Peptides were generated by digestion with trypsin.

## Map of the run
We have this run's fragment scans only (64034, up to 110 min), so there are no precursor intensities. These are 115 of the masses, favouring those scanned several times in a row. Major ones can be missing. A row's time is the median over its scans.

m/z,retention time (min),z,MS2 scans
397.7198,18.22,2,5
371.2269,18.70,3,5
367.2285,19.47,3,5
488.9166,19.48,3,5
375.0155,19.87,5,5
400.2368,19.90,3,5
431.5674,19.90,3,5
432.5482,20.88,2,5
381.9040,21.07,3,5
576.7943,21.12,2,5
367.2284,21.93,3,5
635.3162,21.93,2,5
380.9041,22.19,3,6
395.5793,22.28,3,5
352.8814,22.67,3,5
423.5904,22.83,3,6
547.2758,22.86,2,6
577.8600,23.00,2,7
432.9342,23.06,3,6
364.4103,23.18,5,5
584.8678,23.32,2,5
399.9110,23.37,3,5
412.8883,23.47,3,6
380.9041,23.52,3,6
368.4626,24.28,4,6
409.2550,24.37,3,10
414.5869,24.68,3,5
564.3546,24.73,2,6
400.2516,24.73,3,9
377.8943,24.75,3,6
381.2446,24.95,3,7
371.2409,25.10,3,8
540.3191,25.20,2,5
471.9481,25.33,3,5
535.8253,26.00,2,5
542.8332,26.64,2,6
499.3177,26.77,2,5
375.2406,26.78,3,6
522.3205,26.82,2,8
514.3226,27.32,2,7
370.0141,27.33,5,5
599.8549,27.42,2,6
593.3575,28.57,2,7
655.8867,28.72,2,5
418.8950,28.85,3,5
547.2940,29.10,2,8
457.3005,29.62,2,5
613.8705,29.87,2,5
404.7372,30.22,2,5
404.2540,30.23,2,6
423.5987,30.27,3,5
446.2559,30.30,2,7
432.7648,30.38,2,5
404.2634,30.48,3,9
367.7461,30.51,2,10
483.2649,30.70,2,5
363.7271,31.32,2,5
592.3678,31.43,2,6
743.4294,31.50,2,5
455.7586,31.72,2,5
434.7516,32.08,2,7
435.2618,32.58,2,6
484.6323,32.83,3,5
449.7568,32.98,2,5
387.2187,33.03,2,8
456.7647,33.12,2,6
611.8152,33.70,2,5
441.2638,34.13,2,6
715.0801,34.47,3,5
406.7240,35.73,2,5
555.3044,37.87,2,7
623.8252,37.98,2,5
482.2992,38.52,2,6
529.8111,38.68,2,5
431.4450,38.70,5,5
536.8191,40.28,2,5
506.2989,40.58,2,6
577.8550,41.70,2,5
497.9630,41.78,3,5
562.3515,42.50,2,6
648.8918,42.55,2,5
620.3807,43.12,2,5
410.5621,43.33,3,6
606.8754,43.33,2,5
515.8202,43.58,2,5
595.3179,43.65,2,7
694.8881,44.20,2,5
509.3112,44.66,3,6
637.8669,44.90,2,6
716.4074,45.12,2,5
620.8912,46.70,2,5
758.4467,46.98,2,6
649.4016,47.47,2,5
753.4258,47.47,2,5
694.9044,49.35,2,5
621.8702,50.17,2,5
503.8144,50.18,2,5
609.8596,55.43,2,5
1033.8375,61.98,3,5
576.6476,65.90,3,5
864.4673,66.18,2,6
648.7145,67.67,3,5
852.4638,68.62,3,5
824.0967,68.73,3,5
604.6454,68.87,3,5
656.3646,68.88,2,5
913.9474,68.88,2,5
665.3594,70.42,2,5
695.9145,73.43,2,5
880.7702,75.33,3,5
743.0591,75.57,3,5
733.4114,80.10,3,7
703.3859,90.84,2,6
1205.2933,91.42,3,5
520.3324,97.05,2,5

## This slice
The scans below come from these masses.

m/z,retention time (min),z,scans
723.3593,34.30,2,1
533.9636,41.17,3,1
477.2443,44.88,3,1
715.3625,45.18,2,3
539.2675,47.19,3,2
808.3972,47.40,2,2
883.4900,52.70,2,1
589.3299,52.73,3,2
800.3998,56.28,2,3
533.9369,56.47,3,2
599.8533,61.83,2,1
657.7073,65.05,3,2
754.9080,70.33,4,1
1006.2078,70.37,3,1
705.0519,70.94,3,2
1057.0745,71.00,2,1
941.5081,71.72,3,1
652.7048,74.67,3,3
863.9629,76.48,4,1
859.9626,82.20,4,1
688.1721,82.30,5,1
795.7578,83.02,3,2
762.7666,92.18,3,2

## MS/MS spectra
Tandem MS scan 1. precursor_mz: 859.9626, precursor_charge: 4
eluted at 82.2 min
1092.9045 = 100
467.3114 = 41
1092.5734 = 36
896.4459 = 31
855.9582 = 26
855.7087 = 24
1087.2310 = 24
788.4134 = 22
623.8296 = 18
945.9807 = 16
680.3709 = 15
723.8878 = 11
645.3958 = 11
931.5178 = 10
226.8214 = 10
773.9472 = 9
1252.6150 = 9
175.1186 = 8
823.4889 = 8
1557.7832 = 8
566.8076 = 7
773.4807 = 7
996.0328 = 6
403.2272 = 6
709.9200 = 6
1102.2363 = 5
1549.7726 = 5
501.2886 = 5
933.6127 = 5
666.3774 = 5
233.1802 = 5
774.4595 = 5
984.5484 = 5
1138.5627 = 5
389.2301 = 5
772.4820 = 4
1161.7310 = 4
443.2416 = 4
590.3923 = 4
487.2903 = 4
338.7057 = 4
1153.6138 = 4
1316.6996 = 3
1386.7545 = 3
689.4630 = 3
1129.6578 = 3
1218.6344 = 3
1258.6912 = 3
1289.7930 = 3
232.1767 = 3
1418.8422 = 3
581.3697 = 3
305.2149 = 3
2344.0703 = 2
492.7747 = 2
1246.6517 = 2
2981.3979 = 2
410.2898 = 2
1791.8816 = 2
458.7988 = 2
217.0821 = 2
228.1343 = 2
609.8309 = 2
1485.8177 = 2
Candidates, best first:
#1 (tmtpro)-TNREPVMNLSESEVQEQLDNLVK(tmtpro)R 99%
Annotation:
y1: 175.1186
int SE: 217.0821
int NL: 228.1343
intact tag: 305.2149
b3^2: 338.7057
b4^2: 403.2272
y4^2: 410.2898
b5-NH3^2: 443.2416
y5-NH3^2: 458.7988
y5^2: 467.3114
b6-NH3^2: 492.7747
b6^2: 501.2886
b7^2: 566.8076
y7^2: 581.3697
y2-NH3: 590.3923
b8^2: 623.8296
y8^2: 645.3958
b9^2: 680.3709
y3-NH3: 689.4630
y9^2: 709.9200
b10^2: 723.8878
y10^2: 773.9472
b11^2: 788.4134
p-NH3^4: 855.7087
p-NH3^4+i: 855.9582
b13^2: 896.4459
y13^2: 931.5178
y5: 933.6127
b14^2: 945.9807
b6-NH3: 984.5484
y14^2: 996.0328
b17^2: 1138.5627
y7: 1161.7310
y18^2: 1218.6344
b8: 1246.6517
b19^2: 1252.6150
y8: 1289.7930
y20^2: 1316.6996
b13: 1791.8816

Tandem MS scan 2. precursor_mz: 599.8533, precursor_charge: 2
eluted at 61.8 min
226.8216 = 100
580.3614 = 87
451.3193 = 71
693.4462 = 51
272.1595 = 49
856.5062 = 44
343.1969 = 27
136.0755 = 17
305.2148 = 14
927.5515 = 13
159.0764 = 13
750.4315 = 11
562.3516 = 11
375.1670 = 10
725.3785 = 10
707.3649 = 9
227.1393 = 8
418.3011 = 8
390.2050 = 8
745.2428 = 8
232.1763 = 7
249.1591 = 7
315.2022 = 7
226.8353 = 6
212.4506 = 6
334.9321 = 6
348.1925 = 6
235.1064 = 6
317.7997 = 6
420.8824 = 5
Candidates, best first:
#1 SALAYLEK(tmtpro) 99%
Annotation:
imm. Y: 136.0755
b2: 159.0764
int AY: 235.1064
b3: 272.1595
intact tag: 305.2148
a4: 315.2022
b4: 343.1969
int LAY: 348.1925
y1: 451.3193
y2-H2O: 562.3516
y2: 580.3614
y3: 693.4462
y4: 856.5062
y5: 927.5515

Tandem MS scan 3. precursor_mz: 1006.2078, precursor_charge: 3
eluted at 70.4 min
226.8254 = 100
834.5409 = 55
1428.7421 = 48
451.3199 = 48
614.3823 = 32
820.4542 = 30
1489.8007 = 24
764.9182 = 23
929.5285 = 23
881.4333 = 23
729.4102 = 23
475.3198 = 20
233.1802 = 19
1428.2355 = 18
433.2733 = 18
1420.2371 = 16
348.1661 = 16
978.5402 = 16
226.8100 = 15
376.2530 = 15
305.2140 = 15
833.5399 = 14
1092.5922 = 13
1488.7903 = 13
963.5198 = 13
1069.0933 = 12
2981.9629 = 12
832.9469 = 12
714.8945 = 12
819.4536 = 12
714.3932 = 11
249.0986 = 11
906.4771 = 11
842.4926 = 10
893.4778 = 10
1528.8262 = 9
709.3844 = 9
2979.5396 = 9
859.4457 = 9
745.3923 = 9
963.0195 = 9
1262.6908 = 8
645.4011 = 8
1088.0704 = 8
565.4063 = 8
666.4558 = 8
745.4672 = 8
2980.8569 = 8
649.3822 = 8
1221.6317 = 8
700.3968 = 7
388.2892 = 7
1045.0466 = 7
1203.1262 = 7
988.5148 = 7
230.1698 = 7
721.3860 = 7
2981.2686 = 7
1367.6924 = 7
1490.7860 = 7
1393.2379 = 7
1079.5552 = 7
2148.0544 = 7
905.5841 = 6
Candidates, best first:
#1 (tmtpro)-QFEGDNK(tmtpro)TPEGLYSIDYK(tmtpro) 99%
Annotation:
intact tag: 305.2140
b1: 433.2733
y1: 451.3199
y2: 614.3823
b3: 709.3844
b7^2: 714.3932
b7^2+i: 714.8945
y3: 729.4102
b8^2: 764.9182
y4: 842.4926
b5: 881.4333
b11^2: 906.4771
y5: 929.5285
b12^2: 963.0195
b12^2+i: 963.5198
b14-NH3^2: 1079.5552
b14^2: 1088.0704
y6: 1092.5922
y8: 1262.6908
y10: 1488.7903
b8: 1528.8262

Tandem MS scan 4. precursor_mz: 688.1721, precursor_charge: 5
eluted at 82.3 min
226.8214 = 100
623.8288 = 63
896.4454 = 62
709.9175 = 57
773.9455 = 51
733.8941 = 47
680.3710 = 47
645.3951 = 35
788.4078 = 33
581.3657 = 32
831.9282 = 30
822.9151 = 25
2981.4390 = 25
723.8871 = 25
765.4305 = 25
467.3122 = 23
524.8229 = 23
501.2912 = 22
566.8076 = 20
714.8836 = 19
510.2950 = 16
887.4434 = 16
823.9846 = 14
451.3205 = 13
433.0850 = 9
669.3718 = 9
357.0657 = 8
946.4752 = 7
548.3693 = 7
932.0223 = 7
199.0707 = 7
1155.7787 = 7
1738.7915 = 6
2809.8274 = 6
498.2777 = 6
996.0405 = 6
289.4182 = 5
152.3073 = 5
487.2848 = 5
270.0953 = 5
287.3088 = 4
Same neutral mass as scan 1, at another charge and at about the same time. Shared peaks include scan 1's b11^2, b13^2, y5^2, y7^2, y8^2, y9^2, y10^2 and y14^2.
Candidates, best first:
#1 (tmtpro)-TNREPVMNLSESEVQEQLDNLVK(tmtpro)R 99%
Annotation:
y5^2: 467.3122
b6^2: 501.2912
y6^2: 524.8229
b7^2: 566.8076
y7^2: 581.3657
b8^2: 623.8288
y8^2: 645.3951
b9^2: 680.3710
y9^2: 709.9175
b10-H2O^2: 714.8836
b10^2: 723.8871
y10-NH3^2: 765.4305
y10^2: 773.9455
b11^2: 788.4078
b12-H2O^2: 822.9151
b12^2: 831.9282
b13-H2O^2: 887.4434
b13^2: 896.4454
y14^2: 996.0405

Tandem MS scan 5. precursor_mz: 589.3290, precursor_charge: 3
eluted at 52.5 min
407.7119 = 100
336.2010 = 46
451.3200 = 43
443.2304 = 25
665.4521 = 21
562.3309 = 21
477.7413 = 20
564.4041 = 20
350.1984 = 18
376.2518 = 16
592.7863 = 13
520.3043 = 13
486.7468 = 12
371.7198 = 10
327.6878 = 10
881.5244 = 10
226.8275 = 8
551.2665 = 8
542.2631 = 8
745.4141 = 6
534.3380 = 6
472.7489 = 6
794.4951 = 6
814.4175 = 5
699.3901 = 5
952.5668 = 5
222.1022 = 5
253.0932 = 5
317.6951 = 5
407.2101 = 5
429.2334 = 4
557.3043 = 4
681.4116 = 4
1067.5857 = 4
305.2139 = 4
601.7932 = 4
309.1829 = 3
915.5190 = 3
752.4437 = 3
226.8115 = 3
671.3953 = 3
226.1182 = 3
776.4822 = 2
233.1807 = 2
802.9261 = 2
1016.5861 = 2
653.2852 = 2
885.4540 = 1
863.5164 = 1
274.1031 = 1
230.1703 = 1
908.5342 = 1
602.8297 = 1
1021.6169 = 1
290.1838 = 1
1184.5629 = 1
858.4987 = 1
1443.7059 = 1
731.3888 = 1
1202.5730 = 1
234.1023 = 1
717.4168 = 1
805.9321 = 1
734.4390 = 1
Candidates, best first:
#1 (tmtpro)-AWHDASETIK(tmtpro) 99%
Annotation:
int HD: 253.0932
int DAS: 274.1031
intact tag: 305.2139
b3^2: 350.1984
b1: 376.2518
b4^2: 407.7119
b5^2: 443.2304
y1: 451.3200
b6-H2O^2: 477.7413
b6^2: 486.7468
a2: 534.3380
b7-H2O^2: 542.2631
b7^2: 551.2665
b2: 562.3309
y2: 564.4041
b8-H2O^2: 592.7863
b8^2: 601.7932
y8^2: 602.8297
y3: 665.4521
a3: 671.3953
b3: 699.3901
y4-H2O: 776.4822
y4: 794.4951
b4: 814.4175
y5-H2O: 863.5164
y5: 881.5244
b5: 885.4540
y6: 952.5668
y7: 1067.5857
b8-H2O: 1184.5629
b8: 1202.5730

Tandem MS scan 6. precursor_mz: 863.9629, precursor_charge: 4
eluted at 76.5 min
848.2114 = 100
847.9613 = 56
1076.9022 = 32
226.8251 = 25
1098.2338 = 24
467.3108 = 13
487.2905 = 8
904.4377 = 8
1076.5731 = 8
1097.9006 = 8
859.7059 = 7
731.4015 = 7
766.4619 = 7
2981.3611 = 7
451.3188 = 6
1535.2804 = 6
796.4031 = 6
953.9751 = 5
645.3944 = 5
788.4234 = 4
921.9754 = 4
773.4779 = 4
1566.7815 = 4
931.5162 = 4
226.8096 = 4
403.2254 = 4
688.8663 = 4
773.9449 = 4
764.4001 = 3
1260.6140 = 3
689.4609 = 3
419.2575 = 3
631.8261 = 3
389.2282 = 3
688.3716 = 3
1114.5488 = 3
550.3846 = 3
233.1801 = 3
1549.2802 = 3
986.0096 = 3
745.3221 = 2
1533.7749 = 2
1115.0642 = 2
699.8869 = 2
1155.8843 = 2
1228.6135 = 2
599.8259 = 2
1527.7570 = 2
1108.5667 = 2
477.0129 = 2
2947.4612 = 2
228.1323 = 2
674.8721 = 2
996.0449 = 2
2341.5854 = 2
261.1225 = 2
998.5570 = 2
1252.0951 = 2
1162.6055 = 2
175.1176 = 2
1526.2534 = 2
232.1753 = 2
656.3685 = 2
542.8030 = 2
Against scan 4, the neutral mass is about 16.00 Da heavier. Shared peaks include scan 4's y5^2, y8^2, y10^2 and y14^2. Moved by the same mass, divided by the ion's charge: scan 4's b8^2 to 631.8261, b9^2 to 688.3716, b11^2 to 796.4031, b13^2 to 904.4377.
Candidates, best first:
#1 (tmtpro)-TNREPVM(ox)NLSESEVQEQLDNLVK(tmtpro)R 90%
Annotation:
y1: 175.1176
b4^2: 403.2254
y5^2: 467.3108
b8^2: 631.8261
y8^2: 645.3944
b9^2: 688.3716
y3-NH3: 689.4609
y10^2: 773.9449
b4-NH3: 788.4234
b11^2: 796.4031
p-CH4SO^4: 847.9613
p-CH4SO^4+i: 848.2114
p-NH3^4: 859.7059
b13^2: 904.4377
y13^2: 931.5162
b14^2: 953.9751
y14^2: 996.0449
b19-NH3^2: 1252.0951
b19^2: 1260.6140

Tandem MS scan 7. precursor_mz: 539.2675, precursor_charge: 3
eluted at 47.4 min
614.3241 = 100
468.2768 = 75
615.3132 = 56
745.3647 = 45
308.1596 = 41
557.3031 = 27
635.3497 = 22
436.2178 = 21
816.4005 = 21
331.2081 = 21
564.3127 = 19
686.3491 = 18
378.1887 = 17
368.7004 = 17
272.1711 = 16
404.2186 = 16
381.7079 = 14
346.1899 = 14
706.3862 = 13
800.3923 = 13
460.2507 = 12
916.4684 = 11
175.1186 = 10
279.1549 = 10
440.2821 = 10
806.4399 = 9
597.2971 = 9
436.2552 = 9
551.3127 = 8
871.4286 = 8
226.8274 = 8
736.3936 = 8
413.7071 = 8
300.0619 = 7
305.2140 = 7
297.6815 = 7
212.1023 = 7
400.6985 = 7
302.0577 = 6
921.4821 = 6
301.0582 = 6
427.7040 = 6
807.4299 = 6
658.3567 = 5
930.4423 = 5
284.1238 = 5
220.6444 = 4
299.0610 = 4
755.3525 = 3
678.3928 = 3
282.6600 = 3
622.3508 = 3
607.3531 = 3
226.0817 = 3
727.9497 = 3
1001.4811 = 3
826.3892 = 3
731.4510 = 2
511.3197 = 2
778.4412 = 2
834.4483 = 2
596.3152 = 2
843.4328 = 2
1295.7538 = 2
Candidates, best first:
#1 (tmtpro)-YM(ox)ANAMGPEGVR 99%
Annotation:
y1: 175.1186
y5^2: 279.1549
int GPE: 284.1238
intact tag: 305.2140
y3: 331.2081
a1: 440.2821
y4: 460.2507
b1: 468.2768
b2-CH4SO: 551.3127
y5: 557.3031
y6-H2O: 596.3152
b2-H2O: 597.2971
y6: 614.3241
b2: 615.3132
b3-CH4SO: 622.3508
a3: 658.3567
b3: 686.3491
b4-CH4SO: 736.3936
y7: 745.3647
b4: 800.3923
b5-CH4SO: 807.4299
y8: 816.4005
a5: 843.4328
b5: 871.4286
y9: 930.4423
y10: 1001.4811

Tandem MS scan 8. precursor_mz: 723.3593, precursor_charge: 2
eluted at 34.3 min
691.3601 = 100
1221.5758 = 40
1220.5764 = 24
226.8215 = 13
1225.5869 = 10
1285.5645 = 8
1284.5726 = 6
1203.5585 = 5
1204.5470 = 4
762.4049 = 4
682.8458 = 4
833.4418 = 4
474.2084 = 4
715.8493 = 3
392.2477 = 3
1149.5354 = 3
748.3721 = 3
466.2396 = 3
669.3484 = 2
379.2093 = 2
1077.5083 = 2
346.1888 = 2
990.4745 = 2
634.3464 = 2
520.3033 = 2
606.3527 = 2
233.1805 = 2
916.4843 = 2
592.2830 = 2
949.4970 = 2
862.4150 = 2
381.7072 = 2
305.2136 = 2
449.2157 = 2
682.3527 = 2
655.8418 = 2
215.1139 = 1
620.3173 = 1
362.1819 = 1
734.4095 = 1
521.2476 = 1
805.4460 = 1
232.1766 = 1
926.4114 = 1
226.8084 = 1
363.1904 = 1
Candidates, best first:
#1 (tmtpro)-SQNGAAM(ox)SFGR 99%
Annotation:
y2-NH3: 215.1139
intact tag: 305.2136
y3-NH3: 362.1819
y3: 379.2093
b1: 392.2477
y4-NH3: 449.2157
y4: 466.2396
b2: 520.3033
a3: 606.3527
y6-CH4SO: 620.3173
b3: 634.3464
p-CH4SO^2: 691.3601
a5: 734.4095
y8-CH4SO: 748.3721
b5: 762.4049
a6: 805.4460
b6: 833.4418
y9-CH4SO: 862.4150
b7-CH4SO: 916.4843
y9: 926.4114
y10-CH4SO: 990.4745

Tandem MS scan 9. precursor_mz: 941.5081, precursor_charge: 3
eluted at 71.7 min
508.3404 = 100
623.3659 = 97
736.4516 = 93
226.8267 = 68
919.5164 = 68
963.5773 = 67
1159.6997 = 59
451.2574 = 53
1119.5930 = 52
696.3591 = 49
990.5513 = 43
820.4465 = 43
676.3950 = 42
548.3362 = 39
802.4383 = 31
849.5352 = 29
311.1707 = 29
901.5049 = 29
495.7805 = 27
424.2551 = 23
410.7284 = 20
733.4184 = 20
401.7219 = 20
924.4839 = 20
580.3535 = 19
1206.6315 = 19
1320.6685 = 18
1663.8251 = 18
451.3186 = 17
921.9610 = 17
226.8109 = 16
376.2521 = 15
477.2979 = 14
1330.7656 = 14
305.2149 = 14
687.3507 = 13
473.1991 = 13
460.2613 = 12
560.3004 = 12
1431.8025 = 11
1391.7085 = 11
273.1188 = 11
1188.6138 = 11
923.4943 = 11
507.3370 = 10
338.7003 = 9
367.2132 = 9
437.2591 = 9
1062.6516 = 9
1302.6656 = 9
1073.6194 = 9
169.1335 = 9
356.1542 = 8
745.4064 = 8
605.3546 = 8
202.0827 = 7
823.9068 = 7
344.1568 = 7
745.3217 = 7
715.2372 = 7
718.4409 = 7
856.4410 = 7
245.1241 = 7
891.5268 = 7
Candidates, best first:
#1 (tmtpro)-ATAQGSVAESNATGNPVNLLDGK(tmtpro) 99%
Annotation:
int SN: 202.0827
int QGS: 273.1188
intact tag: 305.2149
int NPV: 311.1707
int AQGS: 344.1568
b1: 376.2521
int PVNL: 424.2551
y1: 451.3186
b2: 477.2979
y2: 508.3404
b3: 548.3362
y8^2: 580.3535
y3-H2O: 605.3546
y3: 623.3659
b4: 676.3950
y4-H2O: 718.4409
b5: 733.4184
y4: 736.4516
b6-H2O: 802.4383
b6: 820.4465
y5: 849.5352
a7: 891.5268
b7-H2O: 901.5049
b7: 919.5164
y6: 963.5773
b8: 990.5513
y7: 1062.6516
b9: 1119.5930
y8: 1159.6997
b10-H2O: 1188.6138
b10: 1206.6315
b11-H2O: 1302.6656
b11: 1320.6685
y10: 1330.7656
b12: 1391.7085
y11: 1431.8025
b15: 1663.8251

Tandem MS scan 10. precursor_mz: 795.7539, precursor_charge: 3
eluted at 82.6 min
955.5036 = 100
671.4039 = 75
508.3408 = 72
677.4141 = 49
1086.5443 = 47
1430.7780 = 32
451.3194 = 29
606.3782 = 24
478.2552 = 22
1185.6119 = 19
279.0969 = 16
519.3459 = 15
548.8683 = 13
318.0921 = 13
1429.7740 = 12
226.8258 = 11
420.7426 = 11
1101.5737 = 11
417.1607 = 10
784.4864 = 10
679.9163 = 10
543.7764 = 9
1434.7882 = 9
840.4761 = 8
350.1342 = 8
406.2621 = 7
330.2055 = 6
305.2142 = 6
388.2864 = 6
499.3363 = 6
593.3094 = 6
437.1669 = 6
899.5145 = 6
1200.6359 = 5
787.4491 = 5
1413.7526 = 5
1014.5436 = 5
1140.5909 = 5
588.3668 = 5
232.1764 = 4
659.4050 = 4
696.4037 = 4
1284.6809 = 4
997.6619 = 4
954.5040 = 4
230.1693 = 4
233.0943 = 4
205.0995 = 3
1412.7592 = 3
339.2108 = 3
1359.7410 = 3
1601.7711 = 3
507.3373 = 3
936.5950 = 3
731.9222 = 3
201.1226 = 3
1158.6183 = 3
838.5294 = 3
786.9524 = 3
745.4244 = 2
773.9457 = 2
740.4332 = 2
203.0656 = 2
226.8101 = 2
Candidates, best first:
#1 (tmtpro)-TISAYDMVVSDDIYGK(tmtpro) 99%
Annotation:
int IS: 201.1226
int SD: 203.0656
int YD: 279.0969
intact tag: 305.2142
int SDD: 318.0921
int AYD: 350.1342
b1: 406.2621
int VSDD: 417.1607
int SAYD: 437.1669
y1: 451.3194
y2: 508.3408
b2: 519.3459
b3-H2O: 588.3668
b3: 606.3782
b4-H2O: 659.4050
y3: 671.4039
b4: 677.4141
y4: 784.4864
b5: 840.4761
y5: 899.5145
b6: 955.5036
y6: 1014.5436
b7: 1086.5443
y7: 1101.5737
b8: 1185.6119
y8: 1200.6359
b9: 1284.6809
b12: 1601.7711

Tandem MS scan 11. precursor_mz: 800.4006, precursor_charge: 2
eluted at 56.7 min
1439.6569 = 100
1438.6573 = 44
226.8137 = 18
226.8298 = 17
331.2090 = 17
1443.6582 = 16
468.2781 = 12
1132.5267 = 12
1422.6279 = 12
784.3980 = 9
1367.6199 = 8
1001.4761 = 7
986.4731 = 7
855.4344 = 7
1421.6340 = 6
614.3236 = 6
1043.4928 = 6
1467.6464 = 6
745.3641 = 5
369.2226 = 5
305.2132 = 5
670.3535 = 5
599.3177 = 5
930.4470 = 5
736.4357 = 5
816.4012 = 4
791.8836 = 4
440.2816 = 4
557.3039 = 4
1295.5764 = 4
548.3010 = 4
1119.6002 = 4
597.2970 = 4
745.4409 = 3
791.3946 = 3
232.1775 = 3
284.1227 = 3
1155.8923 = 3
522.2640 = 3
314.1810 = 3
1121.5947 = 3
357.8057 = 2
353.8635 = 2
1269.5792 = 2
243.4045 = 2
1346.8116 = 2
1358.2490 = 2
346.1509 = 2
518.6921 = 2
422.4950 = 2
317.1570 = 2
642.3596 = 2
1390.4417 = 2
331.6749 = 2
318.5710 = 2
Against scan 7, the neutral mass is about 15.99 Da lighter. Shared peaks include that scan's b1, y3, y5, y6, y7, y8, y9 and y10. Shifted by that mass: that scan's b2 to 599.3177, b3 to 670.3535, b4 to 784.3980, b5 to 855.4344.
Candidates, best first:
#1 (tmtpro)-YMANAMGPEGVR 99%
Annotation:
int GPE: 284.1227
intact tag: 305.2132
y3-NH3: 314.1810
y3: 331.2090
a1: 440.2816
b1: 468.2781
y5: 557.3039
y6-NH3: 597.2970
b2: 599.3177
y6: 614.3236
a3: 642.3596
b3: 670.3535
y7: 745.3641
b4: 784.3980
p-H2O^2: 791.3946
p-NH3^2: 791.8836
y8: 816.4012
b5: 855.4344
y9: 930.4470
b6: 986.4731
y10: 1001.4761
b7: 1043.4928
y11: 1132.5267
b9: 1269.5792

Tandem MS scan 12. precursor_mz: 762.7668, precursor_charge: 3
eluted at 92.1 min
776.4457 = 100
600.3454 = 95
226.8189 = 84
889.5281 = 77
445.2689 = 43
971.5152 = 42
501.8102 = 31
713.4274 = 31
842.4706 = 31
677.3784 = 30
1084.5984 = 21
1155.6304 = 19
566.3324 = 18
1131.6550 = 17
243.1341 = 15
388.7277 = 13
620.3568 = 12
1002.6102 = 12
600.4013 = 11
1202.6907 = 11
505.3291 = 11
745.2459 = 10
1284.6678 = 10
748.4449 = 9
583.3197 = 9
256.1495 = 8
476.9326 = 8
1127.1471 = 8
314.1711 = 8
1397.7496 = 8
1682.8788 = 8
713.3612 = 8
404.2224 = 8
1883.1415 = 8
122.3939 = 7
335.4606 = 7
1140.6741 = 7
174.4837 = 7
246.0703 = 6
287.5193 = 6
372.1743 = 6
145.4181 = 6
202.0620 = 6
Candidates, best first:
#1 (tmtpro)-TVN(deam)GVILEALEEIPVAGTR 99%
Annotation:
int LE: 243.1341
int LEA: 314.1711
int LEE: 372.1743
y4: 404.2224
b2: 505.3291
y6-NH3: 583.3197
y6: 600.3454
b3: 620.3568
b4: 677.3784
y7: 713.4274
a5: 748.4449
b5: 776.4457
y8: 842.4706
b6: 889.5281
y9: 971.5152
b7: 1002.6102
y10: 1084.5984
b8: 1131.6550
y11: 1155.6304
b9: 1202.6907
y12: 1284.6678
y13: 1397.7496

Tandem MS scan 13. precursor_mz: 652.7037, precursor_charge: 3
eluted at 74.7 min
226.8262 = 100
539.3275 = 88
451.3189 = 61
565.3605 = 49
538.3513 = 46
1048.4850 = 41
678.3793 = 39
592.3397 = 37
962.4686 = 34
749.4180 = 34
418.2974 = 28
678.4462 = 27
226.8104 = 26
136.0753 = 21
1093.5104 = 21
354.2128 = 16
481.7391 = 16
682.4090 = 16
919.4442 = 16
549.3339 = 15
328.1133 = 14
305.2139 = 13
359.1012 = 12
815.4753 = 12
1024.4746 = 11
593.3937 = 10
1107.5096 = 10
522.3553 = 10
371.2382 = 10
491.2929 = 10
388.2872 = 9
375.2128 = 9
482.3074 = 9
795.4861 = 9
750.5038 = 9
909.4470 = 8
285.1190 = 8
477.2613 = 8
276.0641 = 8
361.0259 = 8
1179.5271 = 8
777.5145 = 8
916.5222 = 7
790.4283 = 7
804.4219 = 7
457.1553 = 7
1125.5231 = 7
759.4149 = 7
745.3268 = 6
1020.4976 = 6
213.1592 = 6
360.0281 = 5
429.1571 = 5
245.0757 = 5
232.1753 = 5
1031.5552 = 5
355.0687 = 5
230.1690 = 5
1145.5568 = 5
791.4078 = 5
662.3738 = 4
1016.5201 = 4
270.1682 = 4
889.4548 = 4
Candidates, best first:
#1 (tmtpro)-IEN(deam)ENGMIVLSK(tmtpro) 70%
#2 (tmtpro)-IENEN(deam)GMIVLSK(tmtpro) 25%
The doubt is over which residue is modified.
Annotation (top candidate):
intact tag: 305.2139
b1: 418.2974
y1: 451.3189
y2: 538.3513
y4: 750.5038
b4: 791.4078
b6: 962.4686
b7: 1093.5104

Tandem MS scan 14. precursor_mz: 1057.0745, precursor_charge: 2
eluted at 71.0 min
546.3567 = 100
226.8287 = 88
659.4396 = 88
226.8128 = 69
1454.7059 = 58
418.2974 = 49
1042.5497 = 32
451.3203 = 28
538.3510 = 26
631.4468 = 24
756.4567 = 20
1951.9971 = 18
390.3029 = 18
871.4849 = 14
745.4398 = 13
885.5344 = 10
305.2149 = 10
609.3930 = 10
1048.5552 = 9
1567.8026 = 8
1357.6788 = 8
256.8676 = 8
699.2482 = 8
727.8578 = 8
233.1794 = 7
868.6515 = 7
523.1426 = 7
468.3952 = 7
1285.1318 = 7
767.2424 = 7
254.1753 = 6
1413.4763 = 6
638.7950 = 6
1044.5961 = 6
Candidates, best first:
#1 (tmtpro)-IQIPEADGNDFASK(tmtpro) 99%
Annotation:
intact tag: 305.2149
a1: 390.3029
b1: 418.2974
y1: 451.3203
y2: 538.3510
b2: 546.3567
y3: 609.3930
a3: 631.4468
b3: 659.4396
y11^2: 727.8578
y4: 756.4567
y5: 871.4849
b5: 885.5344
y7: 1042.5497
p-NH3^2: 1048.5552
b10: 1357.6788
y11: 1454.7059
y12: 1567.8026

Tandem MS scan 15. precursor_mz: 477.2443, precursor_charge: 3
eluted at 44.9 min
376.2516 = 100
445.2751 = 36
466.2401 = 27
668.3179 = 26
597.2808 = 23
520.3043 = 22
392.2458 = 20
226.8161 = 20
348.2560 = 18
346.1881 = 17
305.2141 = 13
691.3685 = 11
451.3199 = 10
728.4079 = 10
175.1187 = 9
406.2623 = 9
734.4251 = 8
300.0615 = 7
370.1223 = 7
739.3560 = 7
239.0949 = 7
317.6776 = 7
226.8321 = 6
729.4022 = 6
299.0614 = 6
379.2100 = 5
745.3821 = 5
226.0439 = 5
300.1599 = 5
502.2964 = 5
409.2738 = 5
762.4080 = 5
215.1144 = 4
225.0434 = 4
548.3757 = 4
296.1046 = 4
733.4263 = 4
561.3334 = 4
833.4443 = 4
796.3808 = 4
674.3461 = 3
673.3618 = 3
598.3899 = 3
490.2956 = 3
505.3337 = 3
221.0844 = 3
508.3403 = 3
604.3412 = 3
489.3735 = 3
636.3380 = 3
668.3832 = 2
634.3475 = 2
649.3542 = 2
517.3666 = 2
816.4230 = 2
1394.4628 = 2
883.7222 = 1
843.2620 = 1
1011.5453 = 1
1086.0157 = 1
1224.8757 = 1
Compared with scan 8, the neutral mass is about 15.99 Da lighter. Shared peaks include that scan's b1, b2, b3, b5, b6, y3 and y4.
Candidates, best first:
#1 (tmtpro)-SQNGAAMSFGR 99%
Annotation:
y1: 175.1187
y2-NH3: 215.1144
intact tag: 305.2141
y3: 379.2100
b1: 392.2458
y4: 466.2401
b2-H2O: 502.2964
b2: 520.3043
y5: 597.2808
b3: 634.3475
y6: 668.3179
b4-H2O: 673.3618
b4-NH3: 674.3461
b4: 691.3685
y7: 739.3560
b5-NH3: 745.3821
b5: 762.4080
y8: 796.3808
b6-NH3: 816.4230
b6: 833.4443

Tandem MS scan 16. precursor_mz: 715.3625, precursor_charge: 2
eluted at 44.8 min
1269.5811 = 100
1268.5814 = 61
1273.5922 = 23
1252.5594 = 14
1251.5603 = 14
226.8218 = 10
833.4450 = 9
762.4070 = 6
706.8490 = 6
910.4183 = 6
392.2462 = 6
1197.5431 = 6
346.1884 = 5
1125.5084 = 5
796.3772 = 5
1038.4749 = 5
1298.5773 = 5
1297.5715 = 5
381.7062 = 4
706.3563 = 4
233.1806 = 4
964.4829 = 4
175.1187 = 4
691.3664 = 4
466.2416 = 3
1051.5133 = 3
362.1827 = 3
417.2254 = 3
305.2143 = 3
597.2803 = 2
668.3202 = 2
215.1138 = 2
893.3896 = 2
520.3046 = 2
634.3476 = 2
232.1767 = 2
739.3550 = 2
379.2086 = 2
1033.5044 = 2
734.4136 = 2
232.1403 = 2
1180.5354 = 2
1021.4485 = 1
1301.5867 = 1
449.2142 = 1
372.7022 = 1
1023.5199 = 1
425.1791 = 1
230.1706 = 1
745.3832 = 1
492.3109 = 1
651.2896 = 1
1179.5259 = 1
The same neutral mass as scan 15, in a different charge state and at about the same time. Shared peaks include scan 15's b6, y1, y3, y4, y5, y6, y7 and y8.
Candidates, best first:
#1 (tmtpro)-SQNGAAMSFGR 99%
Annotation:
y1: 175.1187
y2-NH3: 215.1138
y2: 232.1403
intact tag: 305.2143
y3-NH3: 362.1827
y3: 379.2086
b1: 392.2462
y4-NH3: 449.2142
y4: 466.2416
a2: 492.3109
b2: 520.3046
y5: 597.2803
b3: 634.3476
y6-NH3: 651.2896
y6: 668.3202
b4: 691.3664
p-H2O^2: 706.3563
p-NH3^2: 706.8490
a5: 734.4136
y7: 739.3550
b5-NH3: 745.3832
b5: 762.4070
y8: 796.3772
b6: 833.4450
y9-NH3: 893.3896
y9: 910.4183
b7: 964.4829
y10-NH3: 1021.4485
a8: 1023.5199
b8-H2O: 1033.5044
y10: 1038.4749
b8: 1051.5133

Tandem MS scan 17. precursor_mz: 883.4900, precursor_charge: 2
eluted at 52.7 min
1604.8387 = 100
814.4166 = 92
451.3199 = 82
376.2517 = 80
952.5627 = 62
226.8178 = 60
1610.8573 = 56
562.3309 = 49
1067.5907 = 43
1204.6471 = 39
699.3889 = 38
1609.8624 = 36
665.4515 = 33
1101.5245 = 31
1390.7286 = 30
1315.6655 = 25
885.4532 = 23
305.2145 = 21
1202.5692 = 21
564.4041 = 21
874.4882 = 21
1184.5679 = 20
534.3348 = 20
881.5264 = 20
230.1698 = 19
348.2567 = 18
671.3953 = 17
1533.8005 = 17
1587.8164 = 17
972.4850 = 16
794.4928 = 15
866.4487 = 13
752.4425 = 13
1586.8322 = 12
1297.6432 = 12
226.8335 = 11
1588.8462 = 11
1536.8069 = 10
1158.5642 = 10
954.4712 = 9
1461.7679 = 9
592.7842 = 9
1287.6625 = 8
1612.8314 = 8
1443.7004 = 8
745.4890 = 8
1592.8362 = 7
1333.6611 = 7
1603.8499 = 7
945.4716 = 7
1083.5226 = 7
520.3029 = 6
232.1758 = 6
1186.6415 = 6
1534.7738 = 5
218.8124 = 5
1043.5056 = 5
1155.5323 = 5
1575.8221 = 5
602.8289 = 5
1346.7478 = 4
The same neutral mass as scan 5, at another charge and at about the same time. The peaks in common include scan 5's y1, y2, y3, y4, y5, y6, y7 and y8^2.
Candidates, best first:
#1 (tmtpro)-AWHDASETIK(tmtpro) 99%
Annotation:
intact tag: 305.2145
a1: 348.2567
b1: 376.2517
y1: 451.3199
a2: 534.3348
b2: 562.3309
y2: 564.4041
b8-H2O^2: 592.7842
y8^2: 602.8289
y3: 665.4515
a3: 671.3953
b3: 699.3889
y4: 794.4928
b4: 814.4166
p-H2O^2: 874.4882
y5: 881.5264
b5: 885.4532
y6: 952.5627
b6-H2O: 954.4712
b6: 972.4850
y7: 1067.5907
b7-H2O: 1083.5226
b7: 1101.5245
b8-H2O: 1184.5679
y8-H2O: 1186.6415
b8: 1202.5692
y8: 1204.6471
a9: 1287.6625
b9-H2O: 1297.6432
b9: 1315.6655
y9: 1390.7286

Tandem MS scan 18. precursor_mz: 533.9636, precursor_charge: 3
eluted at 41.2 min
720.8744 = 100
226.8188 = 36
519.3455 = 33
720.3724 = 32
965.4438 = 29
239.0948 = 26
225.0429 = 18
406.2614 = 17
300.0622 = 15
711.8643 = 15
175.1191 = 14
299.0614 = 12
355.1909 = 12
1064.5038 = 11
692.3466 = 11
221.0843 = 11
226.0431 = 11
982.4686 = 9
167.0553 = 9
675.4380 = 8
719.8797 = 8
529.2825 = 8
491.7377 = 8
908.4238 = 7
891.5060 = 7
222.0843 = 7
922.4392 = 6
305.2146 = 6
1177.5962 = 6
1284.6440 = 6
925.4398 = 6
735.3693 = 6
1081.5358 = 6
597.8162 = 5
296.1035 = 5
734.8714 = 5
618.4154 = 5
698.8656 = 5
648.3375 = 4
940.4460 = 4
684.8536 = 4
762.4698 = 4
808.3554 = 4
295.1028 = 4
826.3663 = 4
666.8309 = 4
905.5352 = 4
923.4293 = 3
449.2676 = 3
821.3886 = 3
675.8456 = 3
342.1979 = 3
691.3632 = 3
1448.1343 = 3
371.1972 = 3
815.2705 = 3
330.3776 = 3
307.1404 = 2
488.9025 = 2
Candidates, best first:
#1 (tmtpro)-TLVGSEYNTRR 99%
Annotation:
y1: 175.1191
intact tag: 305.2146
y5^2: 355.1909
b1: 406.2614
y8^2: 491.7377
b2: 519.3455
y4-NH3: 529.2825
y10^2: 597.8162
b3: 618.4154
b4: 675.4380
y5-H2O: 691.3632
y5-NH3: 692.3466
b5: 762.4698
y6-NH3: 821.3886
b6: 891.5060
y7-NH3: 908.4238
y7: 925.4398
y8-NH3: 965.4438
y8: 982.4686
y9-NH3: 1064.5038
y9: 1081.5358
y10-NH3: 1177.5962

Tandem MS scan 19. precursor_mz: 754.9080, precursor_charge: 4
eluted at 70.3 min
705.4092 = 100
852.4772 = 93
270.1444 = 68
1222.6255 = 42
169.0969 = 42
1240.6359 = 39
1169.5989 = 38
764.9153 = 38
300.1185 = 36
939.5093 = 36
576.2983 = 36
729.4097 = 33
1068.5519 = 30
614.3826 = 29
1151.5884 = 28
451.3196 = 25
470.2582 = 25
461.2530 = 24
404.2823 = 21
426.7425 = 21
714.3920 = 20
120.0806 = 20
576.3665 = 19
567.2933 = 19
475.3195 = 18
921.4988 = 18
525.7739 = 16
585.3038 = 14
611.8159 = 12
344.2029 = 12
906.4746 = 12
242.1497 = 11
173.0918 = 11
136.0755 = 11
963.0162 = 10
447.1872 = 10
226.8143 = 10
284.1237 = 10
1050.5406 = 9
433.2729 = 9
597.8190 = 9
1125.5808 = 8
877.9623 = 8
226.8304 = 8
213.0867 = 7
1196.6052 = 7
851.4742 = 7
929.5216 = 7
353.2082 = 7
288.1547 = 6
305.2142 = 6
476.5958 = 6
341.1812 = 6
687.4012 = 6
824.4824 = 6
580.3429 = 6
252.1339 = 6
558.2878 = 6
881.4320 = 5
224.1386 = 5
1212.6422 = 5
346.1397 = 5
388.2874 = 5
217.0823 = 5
Same neutral mass as scan 3, in a different charge state and at about the same time. The peaks in common include scan 3's b7^2, b8^2, b11^2, b12^2, y1, y2, y3 and y5.
Candidates, best first:
#1 (tmtpro)-QFEGDNK(tmtpro)TPEGLYSIDYK(tmtpro) 99%
Annotation:
imm. F: 120.0806
imm. Y: 136.0755
intact tag: 305.2142
b1: 433.2729
y1: 451.3196
b2: 580.3429
y2: 614.3826
b7^2: 714.3920
y3: 729.4097
b8^2: 764.9153
y4-H2O: 824.4824
b10^2: 877.9623
b5: 881.4320
b11^2: 906.4746
y5: 929.5216
b12^2: 963.0162

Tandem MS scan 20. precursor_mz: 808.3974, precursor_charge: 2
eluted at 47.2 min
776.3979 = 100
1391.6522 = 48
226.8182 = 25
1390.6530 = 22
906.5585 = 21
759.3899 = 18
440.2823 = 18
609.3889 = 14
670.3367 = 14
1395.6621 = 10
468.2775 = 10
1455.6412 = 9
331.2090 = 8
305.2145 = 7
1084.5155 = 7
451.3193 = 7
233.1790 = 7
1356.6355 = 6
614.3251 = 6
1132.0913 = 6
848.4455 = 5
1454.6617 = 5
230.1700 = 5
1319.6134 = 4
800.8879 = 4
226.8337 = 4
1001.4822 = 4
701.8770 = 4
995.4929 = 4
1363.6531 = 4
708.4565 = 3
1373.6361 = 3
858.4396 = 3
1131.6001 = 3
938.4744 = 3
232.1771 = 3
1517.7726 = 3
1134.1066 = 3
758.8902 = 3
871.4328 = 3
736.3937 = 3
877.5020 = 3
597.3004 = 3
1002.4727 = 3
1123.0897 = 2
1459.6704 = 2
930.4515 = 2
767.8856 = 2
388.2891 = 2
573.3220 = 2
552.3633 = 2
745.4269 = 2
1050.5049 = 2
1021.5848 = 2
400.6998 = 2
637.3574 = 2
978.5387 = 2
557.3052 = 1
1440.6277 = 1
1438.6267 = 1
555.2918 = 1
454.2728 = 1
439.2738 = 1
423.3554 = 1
Same neutral mass as scan 7, at another charge and at about the same time. Recurring here: scan 7's b1, b5, y3, y5, y6, y9 and y10.
Candidates, best first:
#1 (tmtpro)-YM(ox)ANAMGPEGVR 90%
Annotation:
intact tag: 305.2145
y3: 331.2090
a1: 440.2823
b1: 468.2775
y5: 557.3052
b2-H2O: 597.3004
y6: 614.3251
b4-CH4SO: 736.3937
p-CH4SO^2: 776.3979
b5: 871.4328
y9: 930.4515
b6-CH4SO: 938.4744
b7-CH4SO: 995.4929
y10: 1001.4822
b6: 1002.4727
y11-CH4SO: 1084.5155

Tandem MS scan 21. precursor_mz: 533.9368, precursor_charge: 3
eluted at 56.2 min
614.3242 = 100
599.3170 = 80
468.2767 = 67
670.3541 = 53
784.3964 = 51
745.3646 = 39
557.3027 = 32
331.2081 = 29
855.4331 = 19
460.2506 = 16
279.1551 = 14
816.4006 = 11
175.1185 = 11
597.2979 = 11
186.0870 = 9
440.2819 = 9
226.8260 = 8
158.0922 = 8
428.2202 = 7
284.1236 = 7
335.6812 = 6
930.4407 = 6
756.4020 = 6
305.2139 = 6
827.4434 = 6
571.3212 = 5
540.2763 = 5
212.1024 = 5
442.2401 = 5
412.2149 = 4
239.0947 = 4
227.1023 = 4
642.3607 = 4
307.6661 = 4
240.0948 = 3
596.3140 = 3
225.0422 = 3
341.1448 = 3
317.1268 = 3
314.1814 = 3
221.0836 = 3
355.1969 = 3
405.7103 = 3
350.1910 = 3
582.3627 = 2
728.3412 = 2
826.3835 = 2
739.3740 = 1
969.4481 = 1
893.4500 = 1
Same neutral mass as scan 11, in a different charge state and at about the same time. Recurring here: that scan's b4, b5, y3, y5, y6, y7, y8 and y9.
Candidates, best first:
#1 (tmtpro)-YMANAMGPEGVR 99%
Annotation:
y1-NH3: 158.0922
y1: 175.1185
int AN: 186.0870
int PE: 227.1023
y5^2: 279.1551
int GPE: 284.1236
intact tag: 305.2139
y6^2: 307.6661
y3-NH3: 314.1814
int MAN: 317.1268
y3: 331.2081
int GPEG: 341.1448
a1: 440.2819
y4-H2O: 442.2401
y4: 460.2506
b1: 468.2767
y5-NH3: 540.2763
y5: 557.3027
a2: 571.3212
y6-H2O: 596.3140
y6-NH3: 597.2979
b2: 599.3170
y6: 614.3242
a3: 642.3607
b3: 670.3541
y7-NH3: 728.3412
y7: 745.3646
a4: 756.4020
b4: 784.3964
y8: 816.4006
a5: 827.4434
b5: 855.4331
y9: 930.4407
b6-NH3: 969.4481

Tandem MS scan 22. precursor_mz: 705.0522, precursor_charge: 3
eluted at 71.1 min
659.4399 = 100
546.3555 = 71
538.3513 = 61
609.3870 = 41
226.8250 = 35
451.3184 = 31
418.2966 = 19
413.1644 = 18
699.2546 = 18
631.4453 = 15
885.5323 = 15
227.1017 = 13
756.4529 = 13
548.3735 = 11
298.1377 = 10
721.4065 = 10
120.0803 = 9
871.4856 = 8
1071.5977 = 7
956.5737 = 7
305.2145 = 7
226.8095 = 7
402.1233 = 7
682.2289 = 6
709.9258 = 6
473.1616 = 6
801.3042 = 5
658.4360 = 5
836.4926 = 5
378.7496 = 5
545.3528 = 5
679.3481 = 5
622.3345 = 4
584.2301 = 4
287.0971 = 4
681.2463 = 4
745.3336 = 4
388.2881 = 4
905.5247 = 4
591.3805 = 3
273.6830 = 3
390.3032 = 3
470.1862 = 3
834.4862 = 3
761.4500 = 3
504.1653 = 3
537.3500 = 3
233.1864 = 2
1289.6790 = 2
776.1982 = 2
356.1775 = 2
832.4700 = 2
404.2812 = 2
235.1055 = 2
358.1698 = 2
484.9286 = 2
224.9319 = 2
The same neutral mass as scan 14, at another charge and at about the same time. Shared peaks include that scan's b2, b3, b5, y1, y2, y3, y4 and y5.
Candidates, best first:
#1 (tmtpro)-IQIPEADGNDFASK(tmtpro) 99%
Annotation:
imm. F: 120.0803
int PE: 227.1017
int DGN: 287.0971
int PEA: 298.1377
intact tag: 305.2145
a1: 390.3032
int DGND: 402.1233
int PEAD: 413.1644
b1: 418.2966
y1: 451.3184
int PEADG: 470.1862
y2: 538.3513
b2: 546.3555
int PEADGN: 584.2301
y3-H2O: 591.3805
y3: 609.3870
a3: 631.4453
b3: 659.4399
y4: 756.4529
y5: 871.4856
b5: 885.5323
b6: 956.5737
b7: 1071.5977

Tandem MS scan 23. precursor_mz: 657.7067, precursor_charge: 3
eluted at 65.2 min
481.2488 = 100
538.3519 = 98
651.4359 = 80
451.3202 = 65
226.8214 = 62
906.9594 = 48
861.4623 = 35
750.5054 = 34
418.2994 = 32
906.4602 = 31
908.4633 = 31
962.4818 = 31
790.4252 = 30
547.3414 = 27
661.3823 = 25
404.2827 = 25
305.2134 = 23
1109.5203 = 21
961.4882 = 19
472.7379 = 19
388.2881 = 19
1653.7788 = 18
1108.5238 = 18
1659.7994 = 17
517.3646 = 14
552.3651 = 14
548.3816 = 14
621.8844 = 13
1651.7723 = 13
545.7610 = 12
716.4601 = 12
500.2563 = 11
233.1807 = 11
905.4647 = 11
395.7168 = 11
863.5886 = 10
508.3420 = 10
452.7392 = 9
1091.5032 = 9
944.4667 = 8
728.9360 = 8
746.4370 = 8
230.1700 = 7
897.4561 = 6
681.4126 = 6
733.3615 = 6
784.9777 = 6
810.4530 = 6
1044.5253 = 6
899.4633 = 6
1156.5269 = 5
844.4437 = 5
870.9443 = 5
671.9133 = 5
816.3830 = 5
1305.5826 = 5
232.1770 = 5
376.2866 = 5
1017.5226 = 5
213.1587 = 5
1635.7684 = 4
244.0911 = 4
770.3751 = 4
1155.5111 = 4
Candidates, best first:
#1 (tmtpro)-IENENGM(ox)IVLSK(tmtpro) 99%
Annotation:
intact tag: 305.2134
b1: 418.2994
y1: 451.3202
y2: 538.3519
b2: 547.3414
y3: 651.4359
b3: 661.3823
y4: 750.5054
b4: 790.4252
y5: 863.5886
b6-NH3: 944.4667
b6: 961.4882
b7-CH4SO: 1044.5253
b7-NH3: 1091.5032
b7: 1108.5238
b7+i: 1109.5203

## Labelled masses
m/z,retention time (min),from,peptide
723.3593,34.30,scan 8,(tmtpro)-SQNGAAM(ox)SFGR
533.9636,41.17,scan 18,(tmtpro)-TLVGSEYNTRR
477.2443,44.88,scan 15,(tmtpro)-SQNGAAMSFGR
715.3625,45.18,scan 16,(tmtpro)-SQNGAAMSFGR
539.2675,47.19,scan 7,(tmtpro)-YM(ox)ANAMGPEGVR
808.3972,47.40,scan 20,(tmtpro)-YM(ox)ANAMGPEGVR
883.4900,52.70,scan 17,(tmtpro)-AWHDASETIK(tmtpro)
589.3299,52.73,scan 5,(tmtpro)-AWHDASETIK(tmtpro)
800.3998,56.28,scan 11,(tmtpro)-YMANAMGPEGVR
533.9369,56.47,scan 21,(tmtpro)-YMANAMGPEGVR
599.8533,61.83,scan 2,SALAYLEK(tmtpro)
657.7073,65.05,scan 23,(tmtpro)-IENENGM(ox)IVLSK(tmtpro)
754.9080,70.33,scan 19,(tmtpro)-QFEGDNK(tmtpro)TPEGLYSIDYK(tmtpro)
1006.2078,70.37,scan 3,(tmtpro)-QFEGDNK(tmtpro)TPEGLYSIDYK(tmtpro)
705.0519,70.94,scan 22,(tmtpro)-IQIPEADGNDFASK(tmtpro)
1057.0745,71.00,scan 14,(tmtpro)-IQIPEADGNDFASK(tmtpro)
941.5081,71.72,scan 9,(tmtpro)-ATAQGSVAESNATGNPVNLLDGK(tmtpro)
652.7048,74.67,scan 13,(tmtpro)-IEN(deam)ENGMIVLSK(tmtpro) (site uncertain)
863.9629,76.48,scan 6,(tmtpro)-TNREPVM(ox)NLSESEVQEQLDNLVK(tmtpro)R
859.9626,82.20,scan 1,(tmtpro)-TNREPVMNLSESEVQEQLDNLVK(tmtpro)R
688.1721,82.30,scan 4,(tmtpro)-TNREPVMNLSESEVQEQLDNLVK(tmtpro)R
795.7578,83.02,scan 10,(tmtpro)-TISAYDMVVSDDIYGK(tmtpro)
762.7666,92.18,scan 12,(tmtpro)-TVN(deam)GVILEALEEIPVAGTR